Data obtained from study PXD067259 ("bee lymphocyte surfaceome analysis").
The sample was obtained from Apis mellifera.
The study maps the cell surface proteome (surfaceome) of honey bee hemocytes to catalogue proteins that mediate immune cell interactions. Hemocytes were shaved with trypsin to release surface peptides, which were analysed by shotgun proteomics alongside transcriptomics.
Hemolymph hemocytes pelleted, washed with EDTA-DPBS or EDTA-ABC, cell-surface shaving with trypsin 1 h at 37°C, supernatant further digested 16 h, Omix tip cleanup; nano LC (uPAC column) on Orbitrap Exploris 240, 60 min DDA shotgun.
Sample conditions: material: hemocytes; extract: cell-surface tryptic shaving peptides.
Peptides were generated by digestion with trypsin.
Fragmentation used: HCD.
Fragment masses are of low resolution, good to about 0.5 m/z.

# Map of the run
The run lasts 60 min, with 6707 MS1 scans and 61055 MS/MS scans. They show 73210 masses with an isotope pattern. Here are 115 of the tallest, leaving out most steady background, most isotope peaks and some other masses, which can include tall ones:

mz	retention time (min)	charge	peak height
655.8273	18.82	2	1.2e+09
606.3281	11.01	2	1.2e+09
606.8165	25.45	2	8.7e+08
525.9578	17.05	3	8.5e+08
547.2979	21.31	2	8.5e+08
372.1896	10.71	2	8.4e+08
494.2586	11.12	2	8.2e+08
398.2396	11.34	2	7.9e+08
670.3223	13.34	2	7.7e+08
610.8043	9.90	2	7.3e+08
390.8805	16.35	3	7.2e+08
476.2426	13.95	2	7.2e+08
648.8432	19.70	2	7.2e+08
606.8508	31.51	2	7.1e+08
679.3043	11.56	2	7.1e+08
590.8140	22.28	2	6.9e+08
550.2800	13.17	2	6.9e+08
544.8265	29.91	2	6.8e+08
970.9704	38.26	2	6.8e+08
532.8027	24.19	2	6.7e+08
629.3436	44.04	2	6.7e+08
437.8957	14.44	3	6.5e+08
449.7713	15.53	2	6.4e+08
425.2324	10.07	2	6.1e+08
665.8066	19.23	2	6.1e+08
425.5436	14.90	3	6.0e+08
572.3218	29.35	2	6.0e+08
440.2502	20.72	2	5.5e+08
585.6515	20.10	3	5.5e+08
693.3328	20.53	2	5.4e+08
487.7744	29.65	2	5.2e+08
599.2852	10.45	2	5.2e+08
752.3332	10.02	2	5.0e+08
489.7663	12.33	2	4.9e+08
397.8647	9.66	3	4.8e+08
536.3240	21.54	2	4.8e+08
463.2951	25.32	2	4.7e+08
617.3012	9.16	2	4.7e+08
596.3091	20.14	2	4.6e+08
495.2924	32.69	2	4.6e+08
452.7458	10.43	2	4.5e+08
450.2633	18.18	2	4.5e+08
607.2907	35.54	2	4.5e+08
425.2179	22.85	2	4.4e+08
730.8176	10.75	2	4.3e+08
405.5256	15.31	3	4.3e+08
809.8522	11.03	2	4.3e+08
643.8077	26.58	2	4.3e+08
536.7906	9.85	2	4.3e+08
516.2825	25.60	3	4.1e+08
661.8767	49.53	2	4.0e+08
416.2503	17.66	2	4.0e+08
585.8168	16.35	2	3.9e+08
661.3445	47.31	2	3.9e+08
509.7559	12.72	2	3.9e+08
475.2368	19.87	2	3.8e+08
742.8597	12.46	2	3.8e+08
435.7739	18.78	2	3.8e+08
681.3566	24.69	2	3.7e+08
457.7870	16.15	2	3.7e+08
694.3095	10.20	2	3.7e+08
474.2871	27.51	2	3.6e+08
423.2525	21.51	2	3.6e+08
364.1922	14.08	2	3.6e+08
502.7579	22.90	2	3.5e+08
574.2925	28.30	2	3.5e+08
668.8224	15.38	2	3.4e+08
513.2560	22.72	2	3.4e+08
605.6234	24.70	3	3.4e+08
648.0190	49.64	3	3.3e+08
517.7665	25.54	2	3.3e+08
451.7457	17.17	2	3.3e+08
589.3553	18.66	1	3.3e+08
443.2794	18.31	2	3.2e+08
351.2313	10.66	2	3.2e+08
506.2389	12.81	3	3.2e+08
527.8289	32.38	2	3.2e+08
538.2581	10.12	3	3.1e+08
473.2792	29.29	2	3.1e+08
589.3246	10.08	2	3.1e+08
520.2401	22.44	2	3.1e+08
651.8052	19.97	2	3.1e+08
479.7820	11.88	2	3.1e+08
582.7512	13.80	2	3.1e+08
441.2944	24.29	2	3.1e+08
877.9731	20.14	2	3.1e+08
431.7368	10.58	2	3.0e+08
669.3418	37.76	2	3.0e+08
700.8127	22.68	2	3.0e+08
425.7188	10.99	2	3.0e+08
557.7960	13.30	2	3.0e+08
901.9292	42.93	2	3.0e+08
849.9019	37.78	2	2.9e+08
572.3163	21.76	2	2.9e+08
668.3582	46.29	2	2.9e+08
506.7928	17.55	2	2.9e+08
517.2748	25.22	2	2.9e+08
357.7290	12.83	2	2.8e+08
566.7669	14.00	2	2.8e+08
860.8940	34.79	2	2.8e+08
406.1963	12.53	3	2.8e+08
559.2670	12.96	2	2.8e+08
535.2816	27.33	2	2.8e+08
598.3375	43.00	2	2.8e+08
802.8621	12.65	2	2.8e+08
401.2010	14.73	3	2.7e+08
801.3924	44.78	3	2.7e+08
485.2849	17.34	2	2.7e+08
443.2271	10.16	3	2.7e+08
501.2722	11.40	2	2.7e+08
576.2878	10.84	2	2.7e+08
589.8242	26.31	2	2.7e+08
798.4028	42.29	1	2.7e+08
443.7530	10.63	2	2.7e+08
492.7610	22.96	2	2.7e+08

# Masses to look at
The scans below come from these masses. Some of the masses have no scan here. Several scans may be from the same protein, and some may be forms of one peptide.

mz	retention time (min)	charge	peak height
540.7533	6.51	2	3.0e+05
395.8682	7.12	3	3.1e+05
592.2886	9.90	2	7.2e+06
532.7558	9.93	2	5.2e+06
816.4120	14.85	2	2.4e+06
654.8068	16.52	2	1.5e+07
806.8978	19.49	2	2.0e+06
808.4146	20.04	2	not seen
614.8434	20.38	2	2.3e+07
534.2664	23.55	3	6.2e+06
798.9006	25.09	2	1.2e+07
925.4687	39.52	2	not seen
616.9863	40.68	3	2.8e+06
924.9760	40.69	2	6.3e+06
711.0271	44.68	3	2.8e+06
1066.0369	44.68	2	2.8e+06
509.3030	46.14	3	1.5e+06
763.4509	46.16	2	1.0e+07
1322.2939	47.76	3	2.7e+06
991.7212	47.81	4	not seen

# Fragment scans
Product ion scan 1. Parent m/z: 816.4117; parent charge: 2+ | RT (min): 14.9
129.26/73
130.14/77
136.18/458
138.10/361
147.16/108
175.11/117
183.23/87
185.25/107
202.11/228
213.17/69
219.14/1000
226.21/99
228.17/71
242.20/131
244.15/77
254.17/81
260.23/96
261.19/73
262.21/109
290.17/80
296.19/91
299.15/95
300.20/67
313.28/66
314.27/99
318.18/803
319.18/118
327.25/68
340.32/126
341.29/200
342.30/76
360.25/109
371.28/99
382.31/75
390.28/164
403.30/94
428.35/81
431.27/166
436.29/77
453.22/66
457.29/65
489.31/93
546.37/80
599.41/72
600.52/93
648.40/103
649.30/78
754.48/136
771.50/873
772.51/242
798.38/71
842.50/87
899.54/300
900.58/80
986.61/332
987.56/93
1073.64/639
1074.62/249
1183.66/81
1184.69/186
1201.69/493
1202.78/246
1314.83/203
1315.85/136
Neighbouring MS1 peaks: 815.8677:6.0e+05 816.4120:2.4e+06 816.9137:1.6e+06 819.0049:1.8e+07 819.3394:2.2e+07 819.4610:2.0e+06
First choice: AM[Oxidation]VLQSSGAPGAGVAGSR (99%)
From: Insulin-like growth factor 2 mRNA-binding protein 1 isoform X1 (LOC410398, A0A7M7SRB1)
Peak labels: y1 at 175.11, b2-17 at 202.11, b2 at 219.14, y2-18 at 244.15, y2 at 262.21, a3 at 290.17, b3 at 318.18, y4 at 390.28, a4 at 403.30, b4 at 431.27, y5 at 489.31, y6 at 546.37, y7-18 at 599.41, y9-17 at 754.48, y9 at 771.50, y10 at 842.50, y11 at 899.54, y11 M+1 at 900.58, y12 at 986.61, y12 M+1 at 987.56, y13 at 1073.64, y13 M+1 at 1074.62, y14-18 at 1183.66, y14-17 at 1184.69, y14 at 1201.69, y14 M+1 at 1202.78, y15 at 1314.83, y15 M+1 at 1315.85

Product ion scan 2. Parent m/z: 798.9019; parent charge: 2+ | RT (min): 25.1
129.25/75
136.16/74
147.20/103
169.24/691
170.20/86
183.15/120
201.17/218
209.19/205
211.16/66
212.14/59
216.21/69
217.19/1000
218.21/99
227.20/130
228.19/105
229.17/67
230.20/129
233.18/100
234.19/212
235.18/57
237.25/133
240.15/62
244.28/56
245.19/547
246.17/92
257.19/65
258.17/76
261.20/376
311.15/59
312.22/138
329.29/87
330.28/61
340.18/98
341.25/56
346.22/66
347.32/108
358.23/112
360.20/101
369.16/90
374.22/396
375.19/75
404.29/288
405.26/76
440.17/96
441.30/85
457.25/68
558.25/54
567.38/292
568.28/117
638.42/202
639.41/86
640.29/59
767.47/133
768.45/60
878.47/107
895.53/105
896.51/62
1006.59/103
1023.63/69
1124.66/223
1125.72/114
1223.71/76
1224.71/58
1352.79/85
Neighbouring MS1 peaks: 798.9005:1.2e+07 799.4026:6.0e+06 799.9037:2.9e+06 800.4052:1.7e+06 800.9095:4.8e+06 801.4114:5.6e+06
First choice: IMEVTQQEAYGLSK (99%)
From: Insulin-like growth factor 2 mRNA-binding protein 1 isoform X1 (LOC410398, A0A7M7SRB1)
Peak labels: y1-18 at 129.25, Y immonium at 136.16, y1 at 147.20, y2-18 at 216.21, a2 at 217.19, b2-18 at 227.20, y2 at 234.19, b2 at 245.19, y3-18 at 329.29, a3 at 346.22, y3 at 347.32, b3 at 374.22, b3 M+1 at 375.19, y4 at 404.29, y4 M+1 at 405.26, y5 at 567.38, y5 M+1 at 568.28, y6 at 638.42, y6 M+1 at 639.41, y7 at 767.47, y7 M+1 at 768.45, y8-17 at 878.47, y8 at 895.53, y8 M+1 at 896.51, y9-17 at 1006.59, y9 at 1023.63, y10 at 1124.66, y10 M+1 at 1125.72, y11 at 1223.71, y11 M+1 at 1224.71, y12 at 1352.79

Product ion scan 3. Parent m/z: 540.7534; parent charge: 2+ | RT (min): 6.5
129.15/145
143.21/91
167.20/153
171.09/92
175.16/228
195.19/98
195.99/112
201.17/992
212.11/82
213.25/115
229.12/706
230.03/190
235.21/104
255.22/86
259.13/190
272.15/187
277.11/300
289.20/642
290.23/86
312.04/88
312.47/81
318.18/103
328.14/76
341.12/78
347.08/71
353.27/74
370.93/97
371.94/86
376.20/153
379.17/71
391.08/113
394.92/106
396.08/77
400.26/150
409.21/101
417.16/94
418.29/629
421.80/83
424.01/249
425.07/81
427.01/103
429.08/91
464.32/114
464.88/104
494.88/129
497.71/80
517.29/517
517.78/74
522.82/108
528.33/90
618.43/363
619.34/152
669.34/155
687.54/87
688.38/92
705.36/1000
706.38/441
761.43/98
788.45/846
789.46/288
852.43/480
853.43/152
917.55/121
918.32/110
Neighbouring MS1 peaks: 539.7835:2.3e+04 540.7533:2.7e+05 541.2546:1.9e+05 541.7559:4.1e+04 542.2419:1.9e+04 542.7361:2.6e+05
First choice: VEM[Oxidation]STVENR (99%)
From: Insulin-like growth factor 2 mRNA-binding protein 1 isoform X1 (LOC410398, A0A7M7SRB1)
Peak labels: y1 at 175.16, a2 at 201.17, b2 at 229.12, y4(2+) at 259.13, y2-17 at 272.15, y2 at 289.20, y6(2+) at 353.27, b3 at 376.20, y3-18 at 400.26, y3 at 418.29, y4 at 517.29, y5 at 618.43, y5 M+1 at 619.34, y6-17 at 688.38, y6 at 705.36, y6 M+1 at 706.38, y7 at 852.43, y7 M+1 at 853.43

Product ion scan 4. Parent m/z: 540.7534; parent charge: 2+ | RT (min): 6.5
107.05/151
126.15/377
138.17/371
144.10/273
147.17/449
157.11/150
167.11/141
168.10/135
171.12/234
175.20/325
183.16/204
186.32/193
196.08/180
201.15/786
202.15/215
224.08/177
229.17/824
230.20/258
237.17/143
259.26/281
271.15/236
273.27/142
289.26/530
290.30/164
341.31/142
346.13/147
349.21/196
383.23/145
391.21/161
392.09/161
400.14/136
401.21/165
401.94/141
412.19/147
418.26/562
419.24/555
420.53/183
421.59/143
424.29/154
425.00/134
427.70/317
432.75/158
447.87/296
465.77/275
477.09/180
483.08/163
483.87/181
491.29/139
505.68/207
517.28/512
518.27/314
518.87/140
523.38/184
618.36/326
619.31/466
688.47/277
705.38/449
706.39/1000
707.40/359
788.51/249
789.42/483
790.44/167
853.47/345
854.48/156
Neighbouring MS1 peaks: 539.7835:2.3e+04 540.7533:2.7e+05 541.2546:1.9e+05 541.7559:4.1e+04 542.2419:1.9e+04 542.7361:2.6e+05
Same precursor as scan 3 and at about the same time. The peaks in common include that scan's b2, y1, y2, y3, y4, y4(2+), y5 and y6.
First choice: VEM[Oxidation]STVENR (99%)
From: Insulin-like growth factor 2 mRNA-binding protein 1 isoform X1 (LOC410398, A0A7M7SRB1)
Peak labels: y1-18 at 157.11, y1 at 175.20, a2 at 201.15, b2 at 229.17, y4(2+) at 259.26, y2-18 at 271.15, y2 at 289.26, y3-17 at 401.21, y3 at 418.26, y8(2+) at 491.29, y4 at 517.28, y5 at 618.36, y6 at 705.38

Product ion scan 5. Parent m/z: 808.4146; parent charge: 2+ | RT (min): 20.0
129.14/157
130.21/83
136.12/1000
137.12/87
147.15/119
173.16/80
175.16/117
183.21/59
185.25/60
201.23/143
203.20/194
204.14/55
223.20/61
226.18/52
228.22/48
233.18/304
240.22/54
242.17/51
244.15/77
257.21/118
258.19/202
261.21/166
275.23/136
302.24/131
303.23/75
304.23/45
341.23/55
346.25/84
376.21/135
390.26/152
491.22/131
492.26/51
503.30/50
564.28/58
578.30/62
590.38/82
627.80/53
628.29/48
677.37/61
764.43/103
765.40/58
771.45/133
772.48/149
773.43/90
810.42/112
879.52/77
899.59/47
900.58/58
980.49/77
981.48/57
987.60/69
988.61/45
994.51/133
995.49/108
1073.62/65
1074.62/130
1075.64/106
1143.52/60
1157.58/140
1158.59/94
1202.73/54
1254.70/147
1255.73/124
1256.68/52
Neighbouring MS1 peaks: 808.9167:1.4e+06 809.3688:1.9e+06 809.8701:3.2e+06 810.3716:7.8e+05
Against scan 1, this peptide measures about 15.99 Da lighter. Shared peaks include scan 1's y4, y9, y11 and y13. Shifted by that mass: scan 1's b2 to 203.20, b3 to 302.24.
First choice: AMVLQSSGAPGAGVAGSR (90%)
From: Insulin-like growth factor 2 mRNA-binding protein 1 isoform X1 (LOC410398, A0A7M7SRB1)
Peak labels: y1 or a2 at 175.16, b2-18 at 185.25, b2 at 203.20, y2-18 at 244.15, b3 at 302.24, y4 at 390.26, y9 at 771.45, y11 at 899.59, y13 at 1073.62

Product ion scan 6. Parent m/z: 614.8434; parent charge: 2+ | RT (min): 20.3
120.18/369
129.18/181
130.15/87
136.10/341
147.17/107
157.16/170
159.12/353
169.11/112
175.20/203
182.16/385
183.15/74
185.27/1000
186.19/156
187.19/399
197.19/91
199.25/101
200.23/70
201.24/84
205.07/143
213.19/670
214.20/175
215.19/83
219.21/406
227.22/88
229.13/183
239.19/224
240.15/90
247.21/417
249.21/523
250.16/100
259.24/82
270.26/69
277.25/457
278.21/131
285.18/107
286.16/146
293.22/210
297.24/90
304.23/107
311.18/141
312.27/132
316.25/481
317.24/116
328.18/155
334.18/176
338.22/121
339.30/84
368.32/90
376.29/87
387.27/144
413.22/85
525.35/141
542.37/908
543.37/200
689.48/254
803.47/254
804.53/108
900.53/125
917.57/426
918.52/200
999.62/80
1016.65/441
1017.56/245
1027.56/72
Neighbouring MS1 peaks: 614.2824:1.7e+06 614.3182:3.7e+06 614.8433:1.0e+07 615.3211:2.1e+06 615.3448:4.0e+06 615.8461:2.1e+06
First choice: VIVNNFPAQAR (99%)
From: Insulin-like growth factor 2 mRNA-binding protein 1 isoform X1 (LOC410398, A0A7M7SRB1)
Peak labels: F immonium at 120.18, y1-18 at 157.16, y1 at 175.20, a2 at 185.27, b2 at 213.19, b3 at 312.27, y5-17 at 525.35, y5 at 542.37, y5 M+1 at 543.37, y6 at 689.48, y7 at 803.47, y7 M+1 at 804.53, y8-17 at 900.53, y8 at 917.57, y8 M+1 at 918.52, y9-17 at 999.62, y9 at 1016.65, y9 M+1 at 1017.56

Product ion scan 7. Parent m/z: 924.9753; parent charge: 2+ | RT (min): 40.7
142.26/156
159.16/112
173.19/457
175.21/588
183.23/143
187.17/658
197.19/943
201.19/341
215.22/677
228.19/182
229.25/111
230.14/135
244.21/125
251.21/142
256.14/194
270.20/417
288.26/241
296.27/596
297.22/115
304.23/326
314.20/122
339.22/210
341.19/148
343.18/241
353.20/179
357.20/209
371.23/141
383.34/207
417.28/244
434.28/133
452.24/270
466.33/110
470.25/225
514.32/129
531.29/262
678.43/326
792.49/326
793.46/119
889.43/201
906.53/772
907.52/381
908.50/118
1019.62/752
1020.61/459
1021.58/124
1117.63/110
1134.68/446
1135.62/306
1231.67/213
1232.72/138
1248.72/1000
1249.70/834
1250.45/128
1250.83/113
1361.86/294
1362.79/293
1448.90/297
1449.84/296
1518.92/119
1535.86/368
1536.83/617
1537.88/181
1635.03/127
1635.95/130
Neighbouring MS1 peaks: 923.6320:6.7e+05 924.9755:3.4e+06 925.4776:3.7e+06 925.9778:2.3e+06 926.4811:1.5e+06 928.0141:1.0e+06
First choice: ITVSSINDINNFNLER (99%)
From: Insulin-like growth factor 2 mRNA-binding protein 1 isoform X1 (LOC410398, A0A7M7SRB1)
Peak labels: y1 at 175.21, a2 at 187.17, b2-18 at 197.19, b2 at 215.22, b3-18 at 296.27, y2 at 304.23, b3 at 314.20, b4-18 at 383.34, y3 at 417.28, b5-18 at 470.25, y4-17 at 514.32, y4 at 531.29, y5 at 678.43, y6 at 792.49, y6 M+1 at 793.46, y7-17 at 889.43, y7 at 906.53, y7 M+1 at 907.52, y8 at 1019.62, y8 M+1 at 1020.61, y9-17 at 1117.63, y9 at 1134.68, y9 M+1 at 1135.62, y10-17 at 1231.67, y10-17 M+1 at 1232.72, y10 at 1248.72, y10 M+1 at 1249.70, y11 at 1361.86, y11 M+1 at 1362.79, y12 at 1448.90, y12 M+1 at 1449.84, y13 at 1535.86, y14 at 1635.03, y14 M+1 at 1635.95

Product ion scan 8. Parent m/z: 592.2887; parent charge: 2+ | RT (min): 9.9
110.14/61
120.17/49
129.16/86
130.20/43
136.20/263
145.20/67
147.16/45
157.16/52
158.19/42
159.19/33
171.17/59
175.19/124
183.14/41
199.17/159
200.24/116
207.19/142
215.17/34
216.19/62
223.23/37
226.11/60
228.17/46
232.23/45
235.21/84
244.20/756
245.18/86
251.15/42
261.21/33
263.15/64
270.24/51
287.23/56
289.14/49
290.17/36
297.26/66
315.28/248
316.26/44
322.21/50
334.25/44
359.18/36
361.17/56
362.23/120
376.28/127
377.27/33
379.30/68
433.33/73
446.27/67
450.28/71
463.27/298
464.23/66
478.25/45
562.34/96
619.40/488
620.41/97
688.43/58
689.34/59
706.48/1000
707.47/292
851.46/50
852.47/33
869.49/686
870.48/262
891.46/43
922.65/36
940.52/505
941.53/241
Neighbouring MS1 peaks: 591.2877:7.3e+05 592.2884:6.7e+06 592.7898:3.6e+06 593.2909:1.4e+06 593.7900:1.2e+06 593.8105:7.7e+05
First choice: SGVAYSGVSGSGR (99%)
From: Insulin-like growth factor 2 mRNA-binding protein 1 isoform X1 (LOC410398, A0A7M7SRB1)
Peak labels: Y immonium at 136.20, b2 at 145.20, y1-18 at 157.16, y1 at 175.19, y2-17 at 215.17, a3 at 216.19, b3-18 at 226.11, y2 at 232.23, b3 at 244.20, a4 at 287.23, b4-18 at 297.26, b4 at 315.28, y4-17 at 359.18, y4 at 376.28, y4 M+1 at 377.27, y5-17 at 446.27, a5 at 450.28, y5 at 463.27, y5 M+1 at 464.23, b5 at 478.25, y6 at 562.34, y7 at 619.40, y7 M+1 at 620.41, y8-18 at 688.43, y8-17 at 689.34, y8 at 706.48, y8 M+1 at 707.47, y9-18 at 851.46, y9 at 869.49, y9 M+1 at 870.48, y10 at 940.52, y10 M+1 at 941.53

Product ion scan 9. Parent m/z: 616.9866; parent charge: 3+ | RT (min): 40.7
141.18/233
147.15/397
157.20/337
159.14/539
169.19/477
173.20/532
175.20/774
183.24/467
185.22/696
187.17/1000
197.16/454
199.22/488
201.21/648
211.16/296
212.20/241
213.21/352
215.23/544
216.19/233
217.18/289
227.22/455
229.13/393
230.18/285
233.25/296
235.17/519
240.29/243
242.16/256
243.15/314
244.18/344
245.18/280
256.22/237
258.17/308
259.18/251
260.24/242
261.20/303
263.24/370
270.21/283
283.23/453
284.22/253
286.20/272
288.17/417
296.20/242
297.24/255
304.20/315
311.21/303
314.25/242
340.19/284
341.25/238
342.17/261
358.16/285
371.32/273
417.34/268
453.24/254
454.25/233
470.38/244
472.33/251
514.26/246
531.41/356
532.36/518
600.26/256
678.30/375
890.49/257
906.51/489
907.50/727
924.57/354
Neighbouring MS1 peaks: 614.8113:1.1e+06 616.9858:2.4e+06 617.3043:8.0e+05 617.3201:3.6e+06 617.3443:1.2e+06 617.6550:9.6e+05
The same neutral mass as scan 7, at another charge and at about the same time. Shared peaks include scan 7's b2, b3, y1, y2, y3, y4, y5 and y7.
First choice: ITVSSINDINNFNLER (99%)
From: Insulin-like growth factor 2 mRNA-binding protein 1 isoform X1 (LOC410398, A0A7M7SRB1)
Peak labels: y1-18 at 157.20, y1 at 175.20, a2 at 187.17, b2-18 at 197.16, b2 at 215.23, y2-18 or a3 at 286.20, b3-18 at 296.20, y2 at 304.20, b3 at 314.25, y3 at 417.34, b5-18 at 470.38, b9(2+) at 472.33, y4 at 531.41, y5 at 678.30, y7 at 906.51

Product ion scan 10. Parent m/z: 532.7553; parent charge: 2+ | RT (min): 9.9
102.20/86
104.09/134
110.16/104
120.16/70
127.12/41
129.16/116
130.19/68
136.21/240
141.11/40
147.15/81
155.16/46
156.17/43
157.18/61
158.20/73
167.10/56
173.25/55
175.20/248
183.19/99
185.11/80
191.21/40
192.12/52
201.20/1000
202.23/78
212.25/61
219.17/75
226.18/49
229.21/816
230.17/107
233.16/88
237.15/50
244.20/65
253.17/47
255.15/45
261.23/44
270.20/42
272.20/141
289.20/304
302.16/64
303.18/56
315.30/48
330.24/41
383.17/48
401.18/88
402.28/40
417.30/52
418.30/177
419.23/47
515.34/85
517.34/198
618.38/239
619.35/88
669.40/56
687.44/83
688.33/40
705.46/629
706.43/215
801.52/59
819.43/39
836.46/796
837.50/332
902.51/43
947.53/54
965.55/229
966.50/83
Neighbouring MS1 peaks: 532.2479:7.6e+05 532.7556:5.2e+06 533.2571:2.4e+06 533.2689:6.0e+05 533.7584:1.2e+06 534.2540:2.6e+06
Against scan 3, this peptide measures about 16.00 Da lighter. The peaks in common include that scan's b2, y1, y2, y3, y4, y5 and y6. Shifted by that mass: that scan's y7 to 836.46.
First choice: VEMSTVENR (99%)
From: Insulin-like growth factor 2 mRNA-binding protein 1 isoform X1 (LOC410398, A0A7M7SRB1)
Peak labels: M immonium at 104.09, y1-18 at 157.18, y1-17 at 158.20, y1 at 175.20, a2 at 201.20, b2 at 229.21, y2-17 at 272.20, y2 at 289.20, y3-17 at 401.18, y3 at 418.30, y4 at 517.34, y5 at 618.38, y5 M+1 at 619.35, y6-18 at 687.44, y6 at 705.46, y6 M+1 at 706.43, y7-17 at 819.43, y7 at 836.46, y7 M+1 at 837.50, y8-18 at 947.53, y8 at 965.55, y8 M+1 at 966.50

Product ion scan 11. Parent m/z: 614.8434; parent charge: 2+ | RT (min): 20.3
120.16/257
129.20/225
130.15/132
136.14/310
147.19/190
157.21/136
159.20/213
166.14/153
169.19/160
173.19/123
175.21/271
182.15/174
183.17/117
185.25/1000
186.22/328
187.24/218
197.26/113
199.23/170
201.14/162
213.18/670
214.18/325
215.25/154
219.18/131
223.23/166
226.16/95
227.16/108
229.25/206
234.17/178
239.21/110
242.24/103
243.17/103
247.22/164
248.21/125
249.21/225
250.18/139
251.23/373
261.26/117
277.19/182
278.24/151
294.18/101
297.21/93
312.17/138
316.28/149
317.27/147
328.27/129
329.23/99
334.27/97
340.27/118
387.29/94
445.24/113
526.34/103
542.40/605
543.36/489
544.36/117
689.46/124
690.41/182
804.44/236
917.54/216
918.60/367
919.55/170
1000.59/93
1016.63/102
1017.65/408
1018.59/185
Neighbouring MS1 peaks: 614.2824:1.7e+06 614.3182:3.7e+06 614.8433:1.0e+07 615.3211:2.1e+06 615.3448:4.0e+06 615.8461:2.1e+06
Same precursor as scan 6 and at about the same time. The peaks in common include scan 6's b2, b3, y1, y5, y6, y8 and y9.
First choice: VIVNNFPAQAR (99%)
From: Insulin-like growth factor 2 mRNA-binding protein 1 isoform X1 (LOC410398, A0A7M7SRB1)
Peak labels: F immonium at 120.16, y1-18 at 157.21, y1 at 175.21, a2 at 185.25, b2 at 213.18, y2-17 at 229.25, b3-18 at 294.18, b3 at 312.17, y4 at 445.24, y5 at 542.40, y6 at 689.46, y8 at 917.54, y9 at 1016.63

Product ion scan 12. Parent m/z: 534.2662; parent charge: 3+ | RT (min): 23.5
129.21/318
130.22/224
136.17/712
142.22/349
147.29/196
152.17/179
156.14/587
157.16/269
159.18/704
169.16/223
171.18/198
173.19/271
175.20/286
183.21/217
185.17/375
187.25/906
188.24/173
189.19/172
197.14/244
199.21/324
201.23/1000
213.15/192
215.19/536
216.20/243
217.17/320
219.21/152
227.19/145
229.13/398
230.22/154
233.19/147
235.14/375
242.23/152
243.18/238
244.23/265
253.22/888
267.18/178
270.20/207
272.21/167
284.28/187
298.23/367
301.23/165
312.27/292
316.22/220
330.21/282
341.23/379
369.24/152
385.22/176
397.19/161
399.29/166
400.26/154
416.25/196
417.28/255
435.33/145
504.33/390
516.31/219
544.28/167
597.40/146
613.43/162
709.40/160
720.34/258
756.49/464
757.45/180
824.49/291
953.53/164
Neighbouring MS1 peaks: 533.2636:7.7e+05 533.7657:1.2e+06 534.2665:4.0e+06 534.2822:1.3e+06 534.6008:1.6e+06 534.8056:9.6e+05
First choice: LTDISVTDPDKYPH (99%)
From: U6 snRNA-associated Sm-like protein LSm2 (725142, A0A7M7FXP8)
Peak labels: Y immonium at 136.17, y1 at 156.14, a2 at 187.25, b2-18 at 197.14, b2 at 215.19, y2-18 at 235.14, y2 at 253.22, b3 at 330.21, y3 at 416.25, y4 at 544.28, y6 at 756.49, y6 M+1 at 757.45

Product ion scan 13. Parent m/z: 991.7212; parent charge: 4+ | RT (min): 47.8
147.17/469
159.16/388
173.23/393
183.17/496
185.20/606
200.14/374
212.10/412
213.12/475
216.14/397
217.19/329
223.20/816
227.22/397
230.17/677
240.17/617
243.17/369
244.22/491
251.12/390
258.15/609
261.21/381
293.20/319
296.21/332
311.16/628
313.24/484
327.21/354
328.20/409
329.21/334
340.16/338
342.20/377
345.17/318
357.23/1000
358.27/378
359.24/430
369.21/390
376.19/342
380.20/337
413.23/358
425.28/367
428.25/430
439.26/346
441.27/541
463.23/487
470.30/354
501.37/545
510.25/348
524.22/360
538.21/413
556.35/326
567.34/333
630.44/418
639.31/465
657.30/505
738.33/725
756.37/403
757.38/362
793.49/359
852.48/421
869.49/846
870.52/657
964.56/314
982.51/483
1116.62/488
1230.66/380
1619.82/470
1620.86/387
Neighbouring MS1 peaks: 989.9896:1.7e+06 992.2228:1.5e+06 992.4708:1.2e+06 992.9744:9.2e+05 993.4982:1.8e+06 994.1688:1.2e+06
First choice: DPNTQTVLISYETQEQAQQAVNQFNGHEYEGSPLK (90%)
From: Insulin-like growth factor 2 mRNA-binding protein 1 isoform X1 (LOC410398, A0A7M7SRB1)
Peak labels: y1 at 147.17, a2 at 185.20, b2 at 213.12, b3 at 327.21, y3 at 357.23, b4 at 428.25, y5 at 501.37, b5 at 556.35, y6 at 630.44, b6 at 657.30, b7 at 756.37, y7 at 793.49, b8 at 869.49, b9-18 at 964.56, b9 at 982.51, y10 at 1116.62, y11 at 1230.66, y14 at 1619.82, y14 M+1 at 1620.86

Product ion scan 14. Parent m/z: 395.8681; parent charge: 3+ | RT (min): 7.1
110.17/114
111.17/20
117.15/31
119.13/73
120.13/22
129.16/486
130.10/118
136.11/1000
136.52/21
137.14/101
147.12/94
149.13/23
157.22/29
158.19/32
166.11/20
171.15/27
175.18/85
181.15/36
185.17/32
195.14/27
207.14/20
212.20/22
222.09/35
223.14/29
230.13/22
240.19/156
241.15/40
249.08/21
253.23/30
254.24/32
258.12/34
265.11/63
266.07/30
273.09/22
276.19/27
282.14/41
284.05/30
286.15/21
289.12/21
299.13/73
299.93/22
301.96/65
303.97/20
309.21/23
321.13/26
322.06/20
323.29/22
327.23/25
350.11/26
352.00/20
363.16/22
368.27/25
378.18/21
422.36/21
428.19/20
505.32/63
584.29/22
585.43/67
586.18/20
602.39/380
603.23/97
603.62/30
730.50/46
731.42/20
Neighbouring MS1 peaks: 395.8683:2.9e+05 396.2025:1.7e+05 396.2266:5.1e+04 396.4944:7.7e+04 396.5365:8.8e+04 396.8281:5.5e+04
First choice: YYEKPTQTR (99%)
From: 28S ribosomal protein S21, mitochondrial (LOC113218892, A0A7M7SNY7)
Peak labels: Y immonium at 136.11, y1 at 175.18, y2 at 276.19, b2 at 327.23, a3 at 428.19, y4 at 505.32, b4 at 584.29, y5 at 602.39, y5 M+1 at 603.23, y6 at 730.50, y6 M+1 at 731.42

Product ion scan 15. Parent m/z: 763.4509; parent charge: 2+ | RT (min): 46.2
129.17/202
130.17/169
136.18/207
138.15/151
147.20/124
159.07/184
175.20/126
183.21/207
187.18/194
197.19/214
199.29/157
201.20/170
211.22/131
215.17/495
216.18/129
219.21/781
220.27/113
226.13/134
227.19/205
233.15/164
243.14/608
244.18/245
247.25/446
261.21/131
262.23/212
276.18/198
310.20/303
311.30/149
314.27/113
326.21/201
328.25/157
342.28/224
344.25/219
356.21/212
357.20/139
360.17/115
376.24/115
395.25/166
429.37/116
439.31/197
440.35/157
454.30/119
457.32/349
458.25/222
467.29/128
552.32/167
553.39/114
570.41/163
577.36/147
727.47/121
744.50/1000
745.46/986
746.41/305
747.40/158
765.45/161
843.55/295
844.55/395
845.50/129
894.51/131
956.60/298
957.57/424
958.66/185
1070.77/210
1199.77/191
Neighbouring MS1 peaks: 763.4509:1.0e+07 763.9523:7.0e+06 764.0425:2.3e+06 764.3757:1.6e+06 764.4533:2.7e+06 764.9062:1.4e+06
First choice: LTIEILVPSTQVGR (99%)
From: Insulin-like growth factor 2 mRNA-binding protein 1 isoform X1 (LOC410398, A0A7M7SRB1)
Peak labels: y1 at 175.20, a2 at 187.18, b2-18 at 197.19, b2 at 215.17, b3-18 at 310.20, y3-17 at 314.27, b3 at 328.25, a4 at 429.37, b4-18 at 439.31, b4 at 457.32, b5-18 at 552.32, b5 at 570.41, y7 at 744.50, y8 at 843.55, y9 at 956.60

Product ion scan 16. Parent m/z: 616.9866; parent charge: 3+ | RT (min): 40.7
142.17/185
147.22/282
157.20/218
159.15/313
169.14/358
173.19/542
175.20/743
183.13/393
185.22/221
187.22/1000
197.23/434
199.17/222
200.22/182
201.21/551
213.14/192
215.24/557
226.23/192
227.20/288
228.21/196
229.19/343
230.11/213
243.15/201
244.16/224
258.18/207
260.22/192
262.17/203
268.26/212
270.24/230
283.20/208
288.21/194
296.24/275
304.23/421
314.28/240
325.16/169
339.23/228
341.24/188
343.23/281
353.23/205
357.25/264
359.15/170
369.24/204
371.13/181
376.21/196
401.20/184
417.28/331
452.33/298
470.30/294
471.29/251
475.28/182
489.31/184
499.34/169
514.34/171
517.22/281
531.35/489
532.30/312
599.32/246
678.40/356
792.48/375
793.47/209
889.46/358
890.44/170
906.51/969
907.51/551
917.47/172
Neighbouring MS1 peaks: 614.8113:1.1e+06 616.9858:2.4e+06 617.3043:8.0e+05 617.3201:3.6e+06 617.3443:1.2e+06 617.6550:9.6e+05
Same precursor as scan 9 and at about the same time. The peaks in common include that scan's b2, b3, y1, y2, y3, y4, y5 and y7.
First choice: ITVSSINDINNFNLER (99%)
From: Insulin-like growth factor 2 mRNA-binding protein 1 isoform X1 (LOC410398, A0A7M7SRB1)
Peak labels: y1-18 at 157.20, y1 at 175.20, a2 at 187.22, b2-18 at 197.23, b2 at 215.24, b3-18 at 296.24, y2 at 304.23, b3 at 314.28, y3 at 417.28, b5-18 at 470.30, y4-17 at 514.34, y4 at 531.35, y5 at 678.40, y6 at 792.48, y6 M+1 at 793.47, y7 at 906.51, y7 M+1 at 907.51

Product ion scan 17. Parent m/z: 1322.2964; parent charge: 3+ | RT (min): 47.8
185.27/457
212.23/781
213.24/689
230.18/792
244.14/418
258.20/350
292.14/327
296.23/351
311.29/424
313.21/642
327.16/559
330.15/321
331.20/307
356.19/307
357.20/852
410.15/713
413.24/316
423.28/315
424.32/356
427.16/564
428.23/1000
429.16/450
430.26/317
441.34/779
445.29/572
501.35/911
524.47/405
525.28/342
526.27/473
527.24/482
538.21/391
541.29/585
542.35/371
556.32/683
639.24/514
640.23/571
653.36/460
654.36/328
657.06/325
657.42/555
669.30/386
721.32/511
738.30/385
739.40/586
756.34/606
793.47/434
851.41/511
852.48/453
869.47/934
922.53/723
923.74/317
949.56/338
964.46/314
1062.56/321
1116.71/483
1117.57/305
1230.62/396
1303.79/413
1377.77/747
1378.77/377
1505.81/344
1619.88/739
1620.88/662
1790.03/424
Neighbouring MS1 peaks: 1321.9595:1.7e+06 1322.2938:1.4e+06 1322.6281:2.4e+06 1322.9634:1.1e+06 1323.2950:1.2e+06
First choice: DPNTQTVLISYETQEQAQQAVNQFNGHEYEGSPLK isolated at M+1 (98%)
From: Insulin-like growth factor 2 mRNA-binding protein 1 isoform X1 (LOC410398, A0A7M7SRB1)
Peak labels: b3 at 327.16, y3 at 357.20, b4 at 428.23, y5 at 501.35, b5 at 556.32, b6 at 657.42, b7 at 756.34, y7 at 793.47, b8 at 869.47, y8 at 922.53, y10 at 1116.71, y10 M+1 at 1117.57, y11 at 1230.62, y12 at 1377.77, y12 M+1 at 1378.77, y13 at 1505.81, y14 at 1619.88, y14 M+1 at 1620.88, y16 at 1790.03

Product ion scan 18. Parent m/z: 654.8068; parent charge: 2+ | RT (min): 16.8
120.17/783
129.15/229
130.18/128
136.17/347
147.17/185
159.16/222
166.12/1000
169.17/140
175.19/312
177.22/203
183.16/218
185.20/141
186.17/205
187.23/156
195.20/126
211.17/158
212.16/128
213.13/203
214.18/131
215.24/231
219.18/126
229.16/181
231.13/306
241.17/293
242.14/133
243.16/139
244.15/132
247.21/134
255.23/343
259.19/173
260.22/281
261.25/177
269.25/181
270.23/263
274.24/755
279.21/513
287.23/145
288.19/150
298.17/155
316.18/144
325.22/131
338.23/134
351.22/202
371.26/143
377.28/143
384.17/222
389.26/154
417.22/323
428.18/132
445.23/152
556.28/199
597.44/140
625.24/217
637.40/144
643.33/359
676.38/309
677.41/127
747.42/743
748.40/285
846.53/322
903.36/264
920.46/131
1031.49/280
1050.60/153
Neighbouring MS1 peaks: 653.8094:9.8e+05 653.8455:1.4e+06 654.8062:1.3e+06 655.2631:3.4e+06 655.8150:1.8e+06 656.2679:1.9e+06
First choice: EEGFVAGTEDVR (99%)
From: Insulin-like growth factor 2 mRNA-binding protein 1 isoform X1 (LOC410398, A0A7M7SRB1)
Peak labels: F immonium at 120.17, y1 at 175.19, a2 at 231.13, b2-18 at 241.17, b2 at 259.19, y2 at 274.24, a3 at 288.19, b3-18 at 298.17, b3 at 316.18, y3-18 at 371.26, y3 at 389.26, b4-18 at 445.23, y6 at 676.38, y6 M+1 at 677.41, y7 at 747.42, y7 M+1 at 748.40, y8 at 846.53, b9 at 920.46, y10 at 1050.60

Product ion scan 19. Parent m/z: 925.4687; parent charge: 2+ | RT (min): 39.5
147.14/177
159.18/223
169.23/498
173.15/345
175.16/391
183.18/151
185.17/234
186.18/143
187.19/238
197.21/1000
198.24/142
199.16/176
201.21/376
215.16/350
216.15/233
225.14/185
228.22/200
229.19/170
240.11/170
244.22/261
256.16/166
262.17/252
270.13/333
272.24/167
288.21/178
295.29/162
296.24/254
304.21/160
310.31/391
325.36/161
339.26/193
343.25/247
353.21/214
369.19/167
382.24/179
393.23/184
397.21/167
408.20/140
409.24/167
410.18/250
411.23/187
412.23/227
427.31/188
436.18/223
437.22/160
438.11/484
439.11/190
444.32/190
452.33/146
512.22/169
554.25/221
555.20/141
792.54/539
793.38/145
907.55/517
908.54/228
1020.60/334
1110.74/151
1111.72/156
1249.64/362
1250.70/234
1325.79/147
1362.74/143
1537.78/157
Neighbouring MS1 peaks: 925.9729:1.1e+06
Against scan 9, this peptide measures about 0.98 Da heavier. Recurring here: scan 9's b2, y1 and y2.
First choice: ITVSSINDIN[Deamidated]NFNLER (60%); alternatively ITVSSINDINN[Deamidated]FNLER (20%); alternatively ITVSSINDINNFN[Deamidated]LER (20%)
Too few site-determining ions to place the modification firmly.
From: Insulin-like growth factor 2 mRNA-binding protein 1 isoform X1 (LOC410398, A0A7M7SRB1)
Peak labels, taking the likeliest candidate: y1 at 175.16, a2 at 187.19, b2-18 at 197.21, b2 at 215.16, b3-18 at 296.24, y2 at 304.21, y6 at 792.54, y6 M+1 at 793.38, y7 at 907.55, y7 M+1 at 908.54, y8 at 1020.60, y10 at 1249.64, y10 M+1 at 1250.70, y11 at 1362.74

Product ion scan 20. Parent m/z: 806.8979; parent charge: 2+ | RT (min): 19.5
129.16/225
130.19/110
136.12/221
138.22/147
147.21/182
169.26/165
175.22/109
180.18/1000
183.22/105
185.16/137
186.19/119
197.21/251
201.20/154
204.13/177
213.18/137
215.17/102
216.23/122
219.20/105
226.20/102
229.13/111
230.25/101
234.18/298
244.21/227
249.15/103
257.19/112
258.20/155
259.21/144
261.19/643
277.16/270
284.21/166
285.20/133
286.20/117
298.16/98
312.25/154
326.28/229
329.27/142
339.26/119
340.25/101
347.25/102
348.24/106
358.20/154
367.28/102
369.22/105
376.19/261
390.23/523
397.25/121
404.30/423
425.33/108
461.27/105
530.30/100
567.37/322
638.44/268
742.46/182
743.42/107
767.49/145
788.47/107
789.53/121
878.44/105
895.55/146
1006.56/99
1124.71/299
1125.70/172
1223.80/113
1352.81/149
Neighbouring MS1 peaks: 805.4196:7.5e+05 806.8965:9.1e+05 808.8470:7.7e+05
Compared with scan 2, this peptide measures about 15.99 Da heavier. Recurring here: that scan's y4, y5, y6, y7, y8, y10, y11 and y12. Shifted by that mass: that scan's b2 to 261.19, b3 to 390.23.
First choice: IM[Oxidation]EVTQQEAYGLSK (99%)
From: Insulin-like growth factor 2 mRNA-binding protein 1 isoform X1 (LOC410398, A0A7M7SRB1)
Peak labels: y1-18 at 129.16, Y immonium at 136.12, y1 at 147.21, y2-18 at 216.23, y2 at 234.18, b2 at 261.19, y3-18 at 329.27, y3 at 347.25, b3 at 390.23, y4 at 404.30, a4 at 461.27, y5 at 567.37, y6 at 638.44, y7 at 767.49, y8-17 at 878.44, y8 at 895.55, y9-17 at 1006.56, y10 at 1124.71, y10 M+1 at 1125.70, y11 at 1223.80, y12 at 1352.81

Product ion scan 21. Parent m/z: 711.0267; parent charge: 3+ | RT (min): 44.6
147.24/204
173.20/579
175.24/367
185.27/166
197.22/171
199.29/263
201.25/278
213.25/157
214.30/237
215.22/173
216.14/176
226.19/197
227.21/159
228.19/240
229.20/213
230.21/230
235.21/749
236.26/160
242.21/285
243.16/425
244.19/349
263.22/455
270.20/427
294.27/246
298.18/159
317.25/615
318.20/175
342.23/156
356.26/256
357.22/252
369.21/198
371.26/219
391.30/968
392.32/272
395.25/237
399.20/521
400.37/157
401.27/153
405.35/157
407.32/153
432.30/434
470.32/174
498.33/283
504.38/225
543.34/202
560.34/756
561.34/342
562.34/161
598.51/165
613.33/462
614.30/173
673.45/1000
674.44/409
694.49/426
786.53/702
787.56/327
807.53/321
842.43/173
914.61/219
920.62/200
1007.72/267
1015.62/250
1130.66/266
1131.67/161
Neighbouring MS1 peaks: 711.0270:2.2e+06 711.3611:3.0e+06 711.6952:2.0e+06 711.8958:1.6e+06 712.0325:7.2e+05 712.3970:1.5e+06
First choice: YVQLPGDEVDTQLLQDAAR (99%)
From: U6 snRNA-associated Sm-like protein LSm2 (725142, A0A7M7FXP8)
Peak labels: y1 at 175.24, y2-18 at 228.19, a2 at 235.21, b2 at 263.22, y3 at 317.25, b3 at 391.30, b3 M+1 at 392.32, y4 at 432.30, b4 at 504.38, y5-17 at 543.34, y5 at 560.34, y5 M+1 at 561.34, y6 at 673.45, y6 M+1 at 674.44, y7 at 786.53, y7 M+1 at 787.56, y8 at 914.61, y9 at 1015.62, y10 at 1130.66, y10 M+1 at 1131.67

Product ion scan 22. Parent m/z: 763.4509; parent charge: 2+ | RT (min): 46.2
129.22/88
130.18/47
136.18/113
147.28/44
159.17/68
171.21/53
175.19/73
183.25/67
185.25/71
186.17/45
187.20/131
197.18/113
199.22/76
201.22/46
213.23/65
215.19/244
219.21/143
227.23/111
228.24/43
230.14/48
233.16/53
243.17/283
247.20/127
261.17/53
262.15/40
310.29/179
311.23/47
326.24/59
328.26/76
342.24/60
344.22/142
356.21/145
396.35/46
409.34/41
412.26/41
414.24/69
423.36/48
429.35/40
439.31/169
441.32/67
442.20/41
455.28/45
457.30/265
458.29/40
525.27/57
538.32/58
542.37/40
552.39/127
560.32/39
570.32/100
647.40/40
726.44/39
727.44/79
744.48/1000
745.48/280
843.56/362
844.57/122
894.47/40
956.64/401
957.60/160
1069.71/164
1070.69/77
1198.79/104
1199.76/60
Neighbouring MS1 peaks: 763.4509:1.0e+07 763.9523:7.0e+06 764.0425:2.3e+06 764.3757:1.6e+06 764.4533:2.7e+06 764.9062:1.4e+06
The same precursor as scan 15 and at about the same time. Recurring here: scan 15's b2, b3, b4, b5, y1, y7, y8 and y9.
First choice: LTIEILVPSTQVGR (99%)
From: Insulin-like growth factor 2 mRNA-binding protein 1 isoform X1 (LOC410398, A0A7M7SRB1)
Peak labels: y1 at 175.19, a2 at 187.20, b2-18 at 197.18, b2 at 215.19, b3-18 at 310.29, b3 at 328.26, a4 at 429.35, b4-18 at 439.31, y4-18 at 441.32, b4 at 457.30, b4 M+1 at 458.29, b5-18 at 552.39, y5 at 560.32, b5 at 570.32, y6 at 647.40, y7-18 at 726.44, y7-17 at 727.44, y7 at 744.48, y7 M+1 at 745.48, y8 at 843.56, y8 M+1 at 844.57, y9 at 956.64, y9 M+1 at 957.60, y10 at 1069.71, y10 M+1 at 1070.69, y11 at 1198.79, y11 M+1 at 1199.76

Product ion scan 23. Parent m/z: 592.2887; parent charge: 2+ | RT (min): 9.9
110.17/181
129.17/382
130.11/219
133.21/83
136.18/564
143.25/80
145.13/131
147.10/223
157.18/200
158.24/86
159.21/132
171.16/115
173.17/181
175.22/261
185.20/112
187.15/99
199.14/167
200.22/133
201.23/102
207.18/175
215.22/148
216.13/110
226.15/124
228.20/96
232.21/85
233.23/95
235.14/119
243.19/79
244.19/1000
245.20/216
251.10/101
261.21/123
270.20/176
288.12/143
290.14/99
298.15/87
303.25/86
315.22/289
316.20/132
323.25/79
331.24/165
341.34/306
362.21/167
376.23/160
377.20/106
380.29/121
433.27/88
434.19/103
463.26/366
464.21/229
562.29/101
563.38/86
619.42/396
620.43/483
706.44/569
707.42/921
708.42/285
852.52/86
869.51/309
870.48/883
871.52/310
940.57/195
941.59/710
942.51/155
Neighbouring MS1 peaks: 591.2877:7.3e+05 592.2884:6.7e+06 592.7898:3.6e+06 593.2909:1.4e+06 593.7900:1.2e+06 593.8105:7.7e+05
The same precursor as scan 8 and at about the same time. Recurring here: scan 8's y2, y4, y5, y6, y7, y8, y9 and y10.
First choice: SGVAYSGVSGSGR (99%)
From: Insulin-like growth factor 2 mRNA-binding protein 1 isoform X1 (LOC410398, A0A7M7SRB1)
Peak labels: Y immonium at 136.18, b2 at 145.13, y1-18 at 157.18, y1 at 175.22, y2-17 at 215.22, b3-18 at 226.15, y2 at 232.21, b3 at 244.19, b4 at 315.22, y4 at 376.23, y5 at 463.26, y6 at 562.29, y7 at 619.42, y8 at 706.44, y9 at 869.51, y10 at 940.57

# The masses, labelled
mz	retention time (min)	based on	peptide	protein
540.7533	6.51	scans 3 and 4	VEM[Oxidation]STVENR	Insulin-like growth factor 2 mRNA-binding protein 1 isoform X1 (A0A7M7SRB1)
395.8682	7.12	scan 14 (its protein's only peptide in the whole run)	YYEKPTQTR	28S ribosomal protein S21, mitochondrial (A0A7M7SNY7) (rests on one peptide)
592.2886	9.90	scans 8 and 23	SGVAYSGVSGSGR	Insulin-like growth factor 2 mRNA-binding protein 1 isoform X1 (A0A7M7SRB1)
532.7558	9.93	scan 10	VEMSTVENR	Insulin-like growth factor 2 mRNA-binding protein 1 isoform X1 (A0A7M7SRB1)
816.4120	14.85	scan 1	AM[Oxidation]VLQSSGAPGAGVAGSR	Insulin-like growth factor 2 mRNA-binding protein 1 isoform X1 (A0A7M7SRB1)
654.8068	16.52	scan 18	EEGFVAGTEDVR	Insulin-like growth factor 2 mRNA-binding protein 1 isoform X1 (A0A7M7SRB1)
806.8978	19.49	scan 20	IM[Oxidation]EVTQQEAYGLSK	Insulin-like growth factor 2 mRNA-binding protein 1 isoform X1 (A0A7M7SRB1)
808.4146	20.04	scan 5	AMVLQSSGAPGAGVAGSR	Insulin-like growth factor 2 mRNA-binding protein 1 isoform X1 (A0A7M7SRB1)
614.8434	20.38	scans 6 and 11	VIVNNFPAQAR	Insulin-like growth factor 2 mRNA-binding protein 1 isoform X1 (A0A7M7SRB1)
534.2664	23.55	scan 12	LTDISVTDPDKYPH	U6 snRNA-associated Sm-like protein LSm2 (A0A7M7FXP8)
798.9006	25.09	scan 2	IMEVTQQEAYGLSK	Insulin-like growth factor 2 mRNA-binding protein 1 isoform X1 (A0A7M7SRB1)
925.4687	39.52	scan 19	ITVSSINDIN[Deamidated]NFNLER (site uncertain)	Insulin-like growth factor 2 mRNA-binding protein 1 isoform X1 (A0A7M7SRB1)
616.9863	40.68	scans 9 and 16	ITVSSINDINNFNLER	Insulin-like growth factor 2 mRNA-binding protein 1 isoform X1 (A0A7M7SRB1)
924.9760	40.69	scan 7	ITVSSINDINNFNLER	Insulin-like growth factor 2 mRNA-binding protein 1 isoform X1 (A0A7M7SRB1)
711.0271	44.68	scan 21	YVQLPGDEVDTQLLQDAAR	U6 snRNA-associated Sm-like protein LSm2 (A0A7M7FXP8)
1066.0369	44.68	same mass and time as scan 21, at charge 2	YVQLPGDEVDTQLLQDAAR	U6 snRNA-associated Sm-like protein LSm2 (A0A7M7FXP8)
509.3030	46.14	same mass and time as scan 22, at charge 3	LTIEILVPSTQVGR	Insulin-like growth factor 2 mRNA-binding protein 1 isoform X1 (A0A7M7SRB1)
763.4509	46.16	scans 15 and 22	LTIEILVPSTQVGR	Insulin-like growth factor 2 mRNA-binding protein 1 isoform X1 (A0A7M7SRB1)
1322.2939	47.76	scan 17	DPNTQTVLISYETQEQAQQAVNQFNGHEYEGSPLK isolated at M+1	Insulin-like growth factor 2 mRNA-binding protein 1 isoform X1 (A0A7M7SRB1)
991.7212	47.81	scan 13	DPNTQTVLISYETQEQAQQAVNQFNGHEYEGSPLK	Insulin-like growth factor 2 mRNA-binding protein 1 isoform X1 (A0A7M7SRB1)

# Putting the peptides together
- Scans 1, 2, 3, 4, 5, 6, 7, 8, 9, 10, 11, 13, 15, 16, 17, 18, 19, 20, 22 and 23: 9 peptides of Insulin-like growth factor 2 mRNA-binding protein 1 isoform X1 (LOC410398, A0A7M7SRB1). These scans cover residues 86-96, 120-163, 171-183, 251-264, 300-315, 479-504 and 560-577 of its 626 residues.
- Scans 12 and 21: 2 peptides of U6 snRNA-associated Sm-like protein LSm2 (725142, A0A7M7FXP8). These scans cover residues 40-53 and 69-87 of its 95 residues.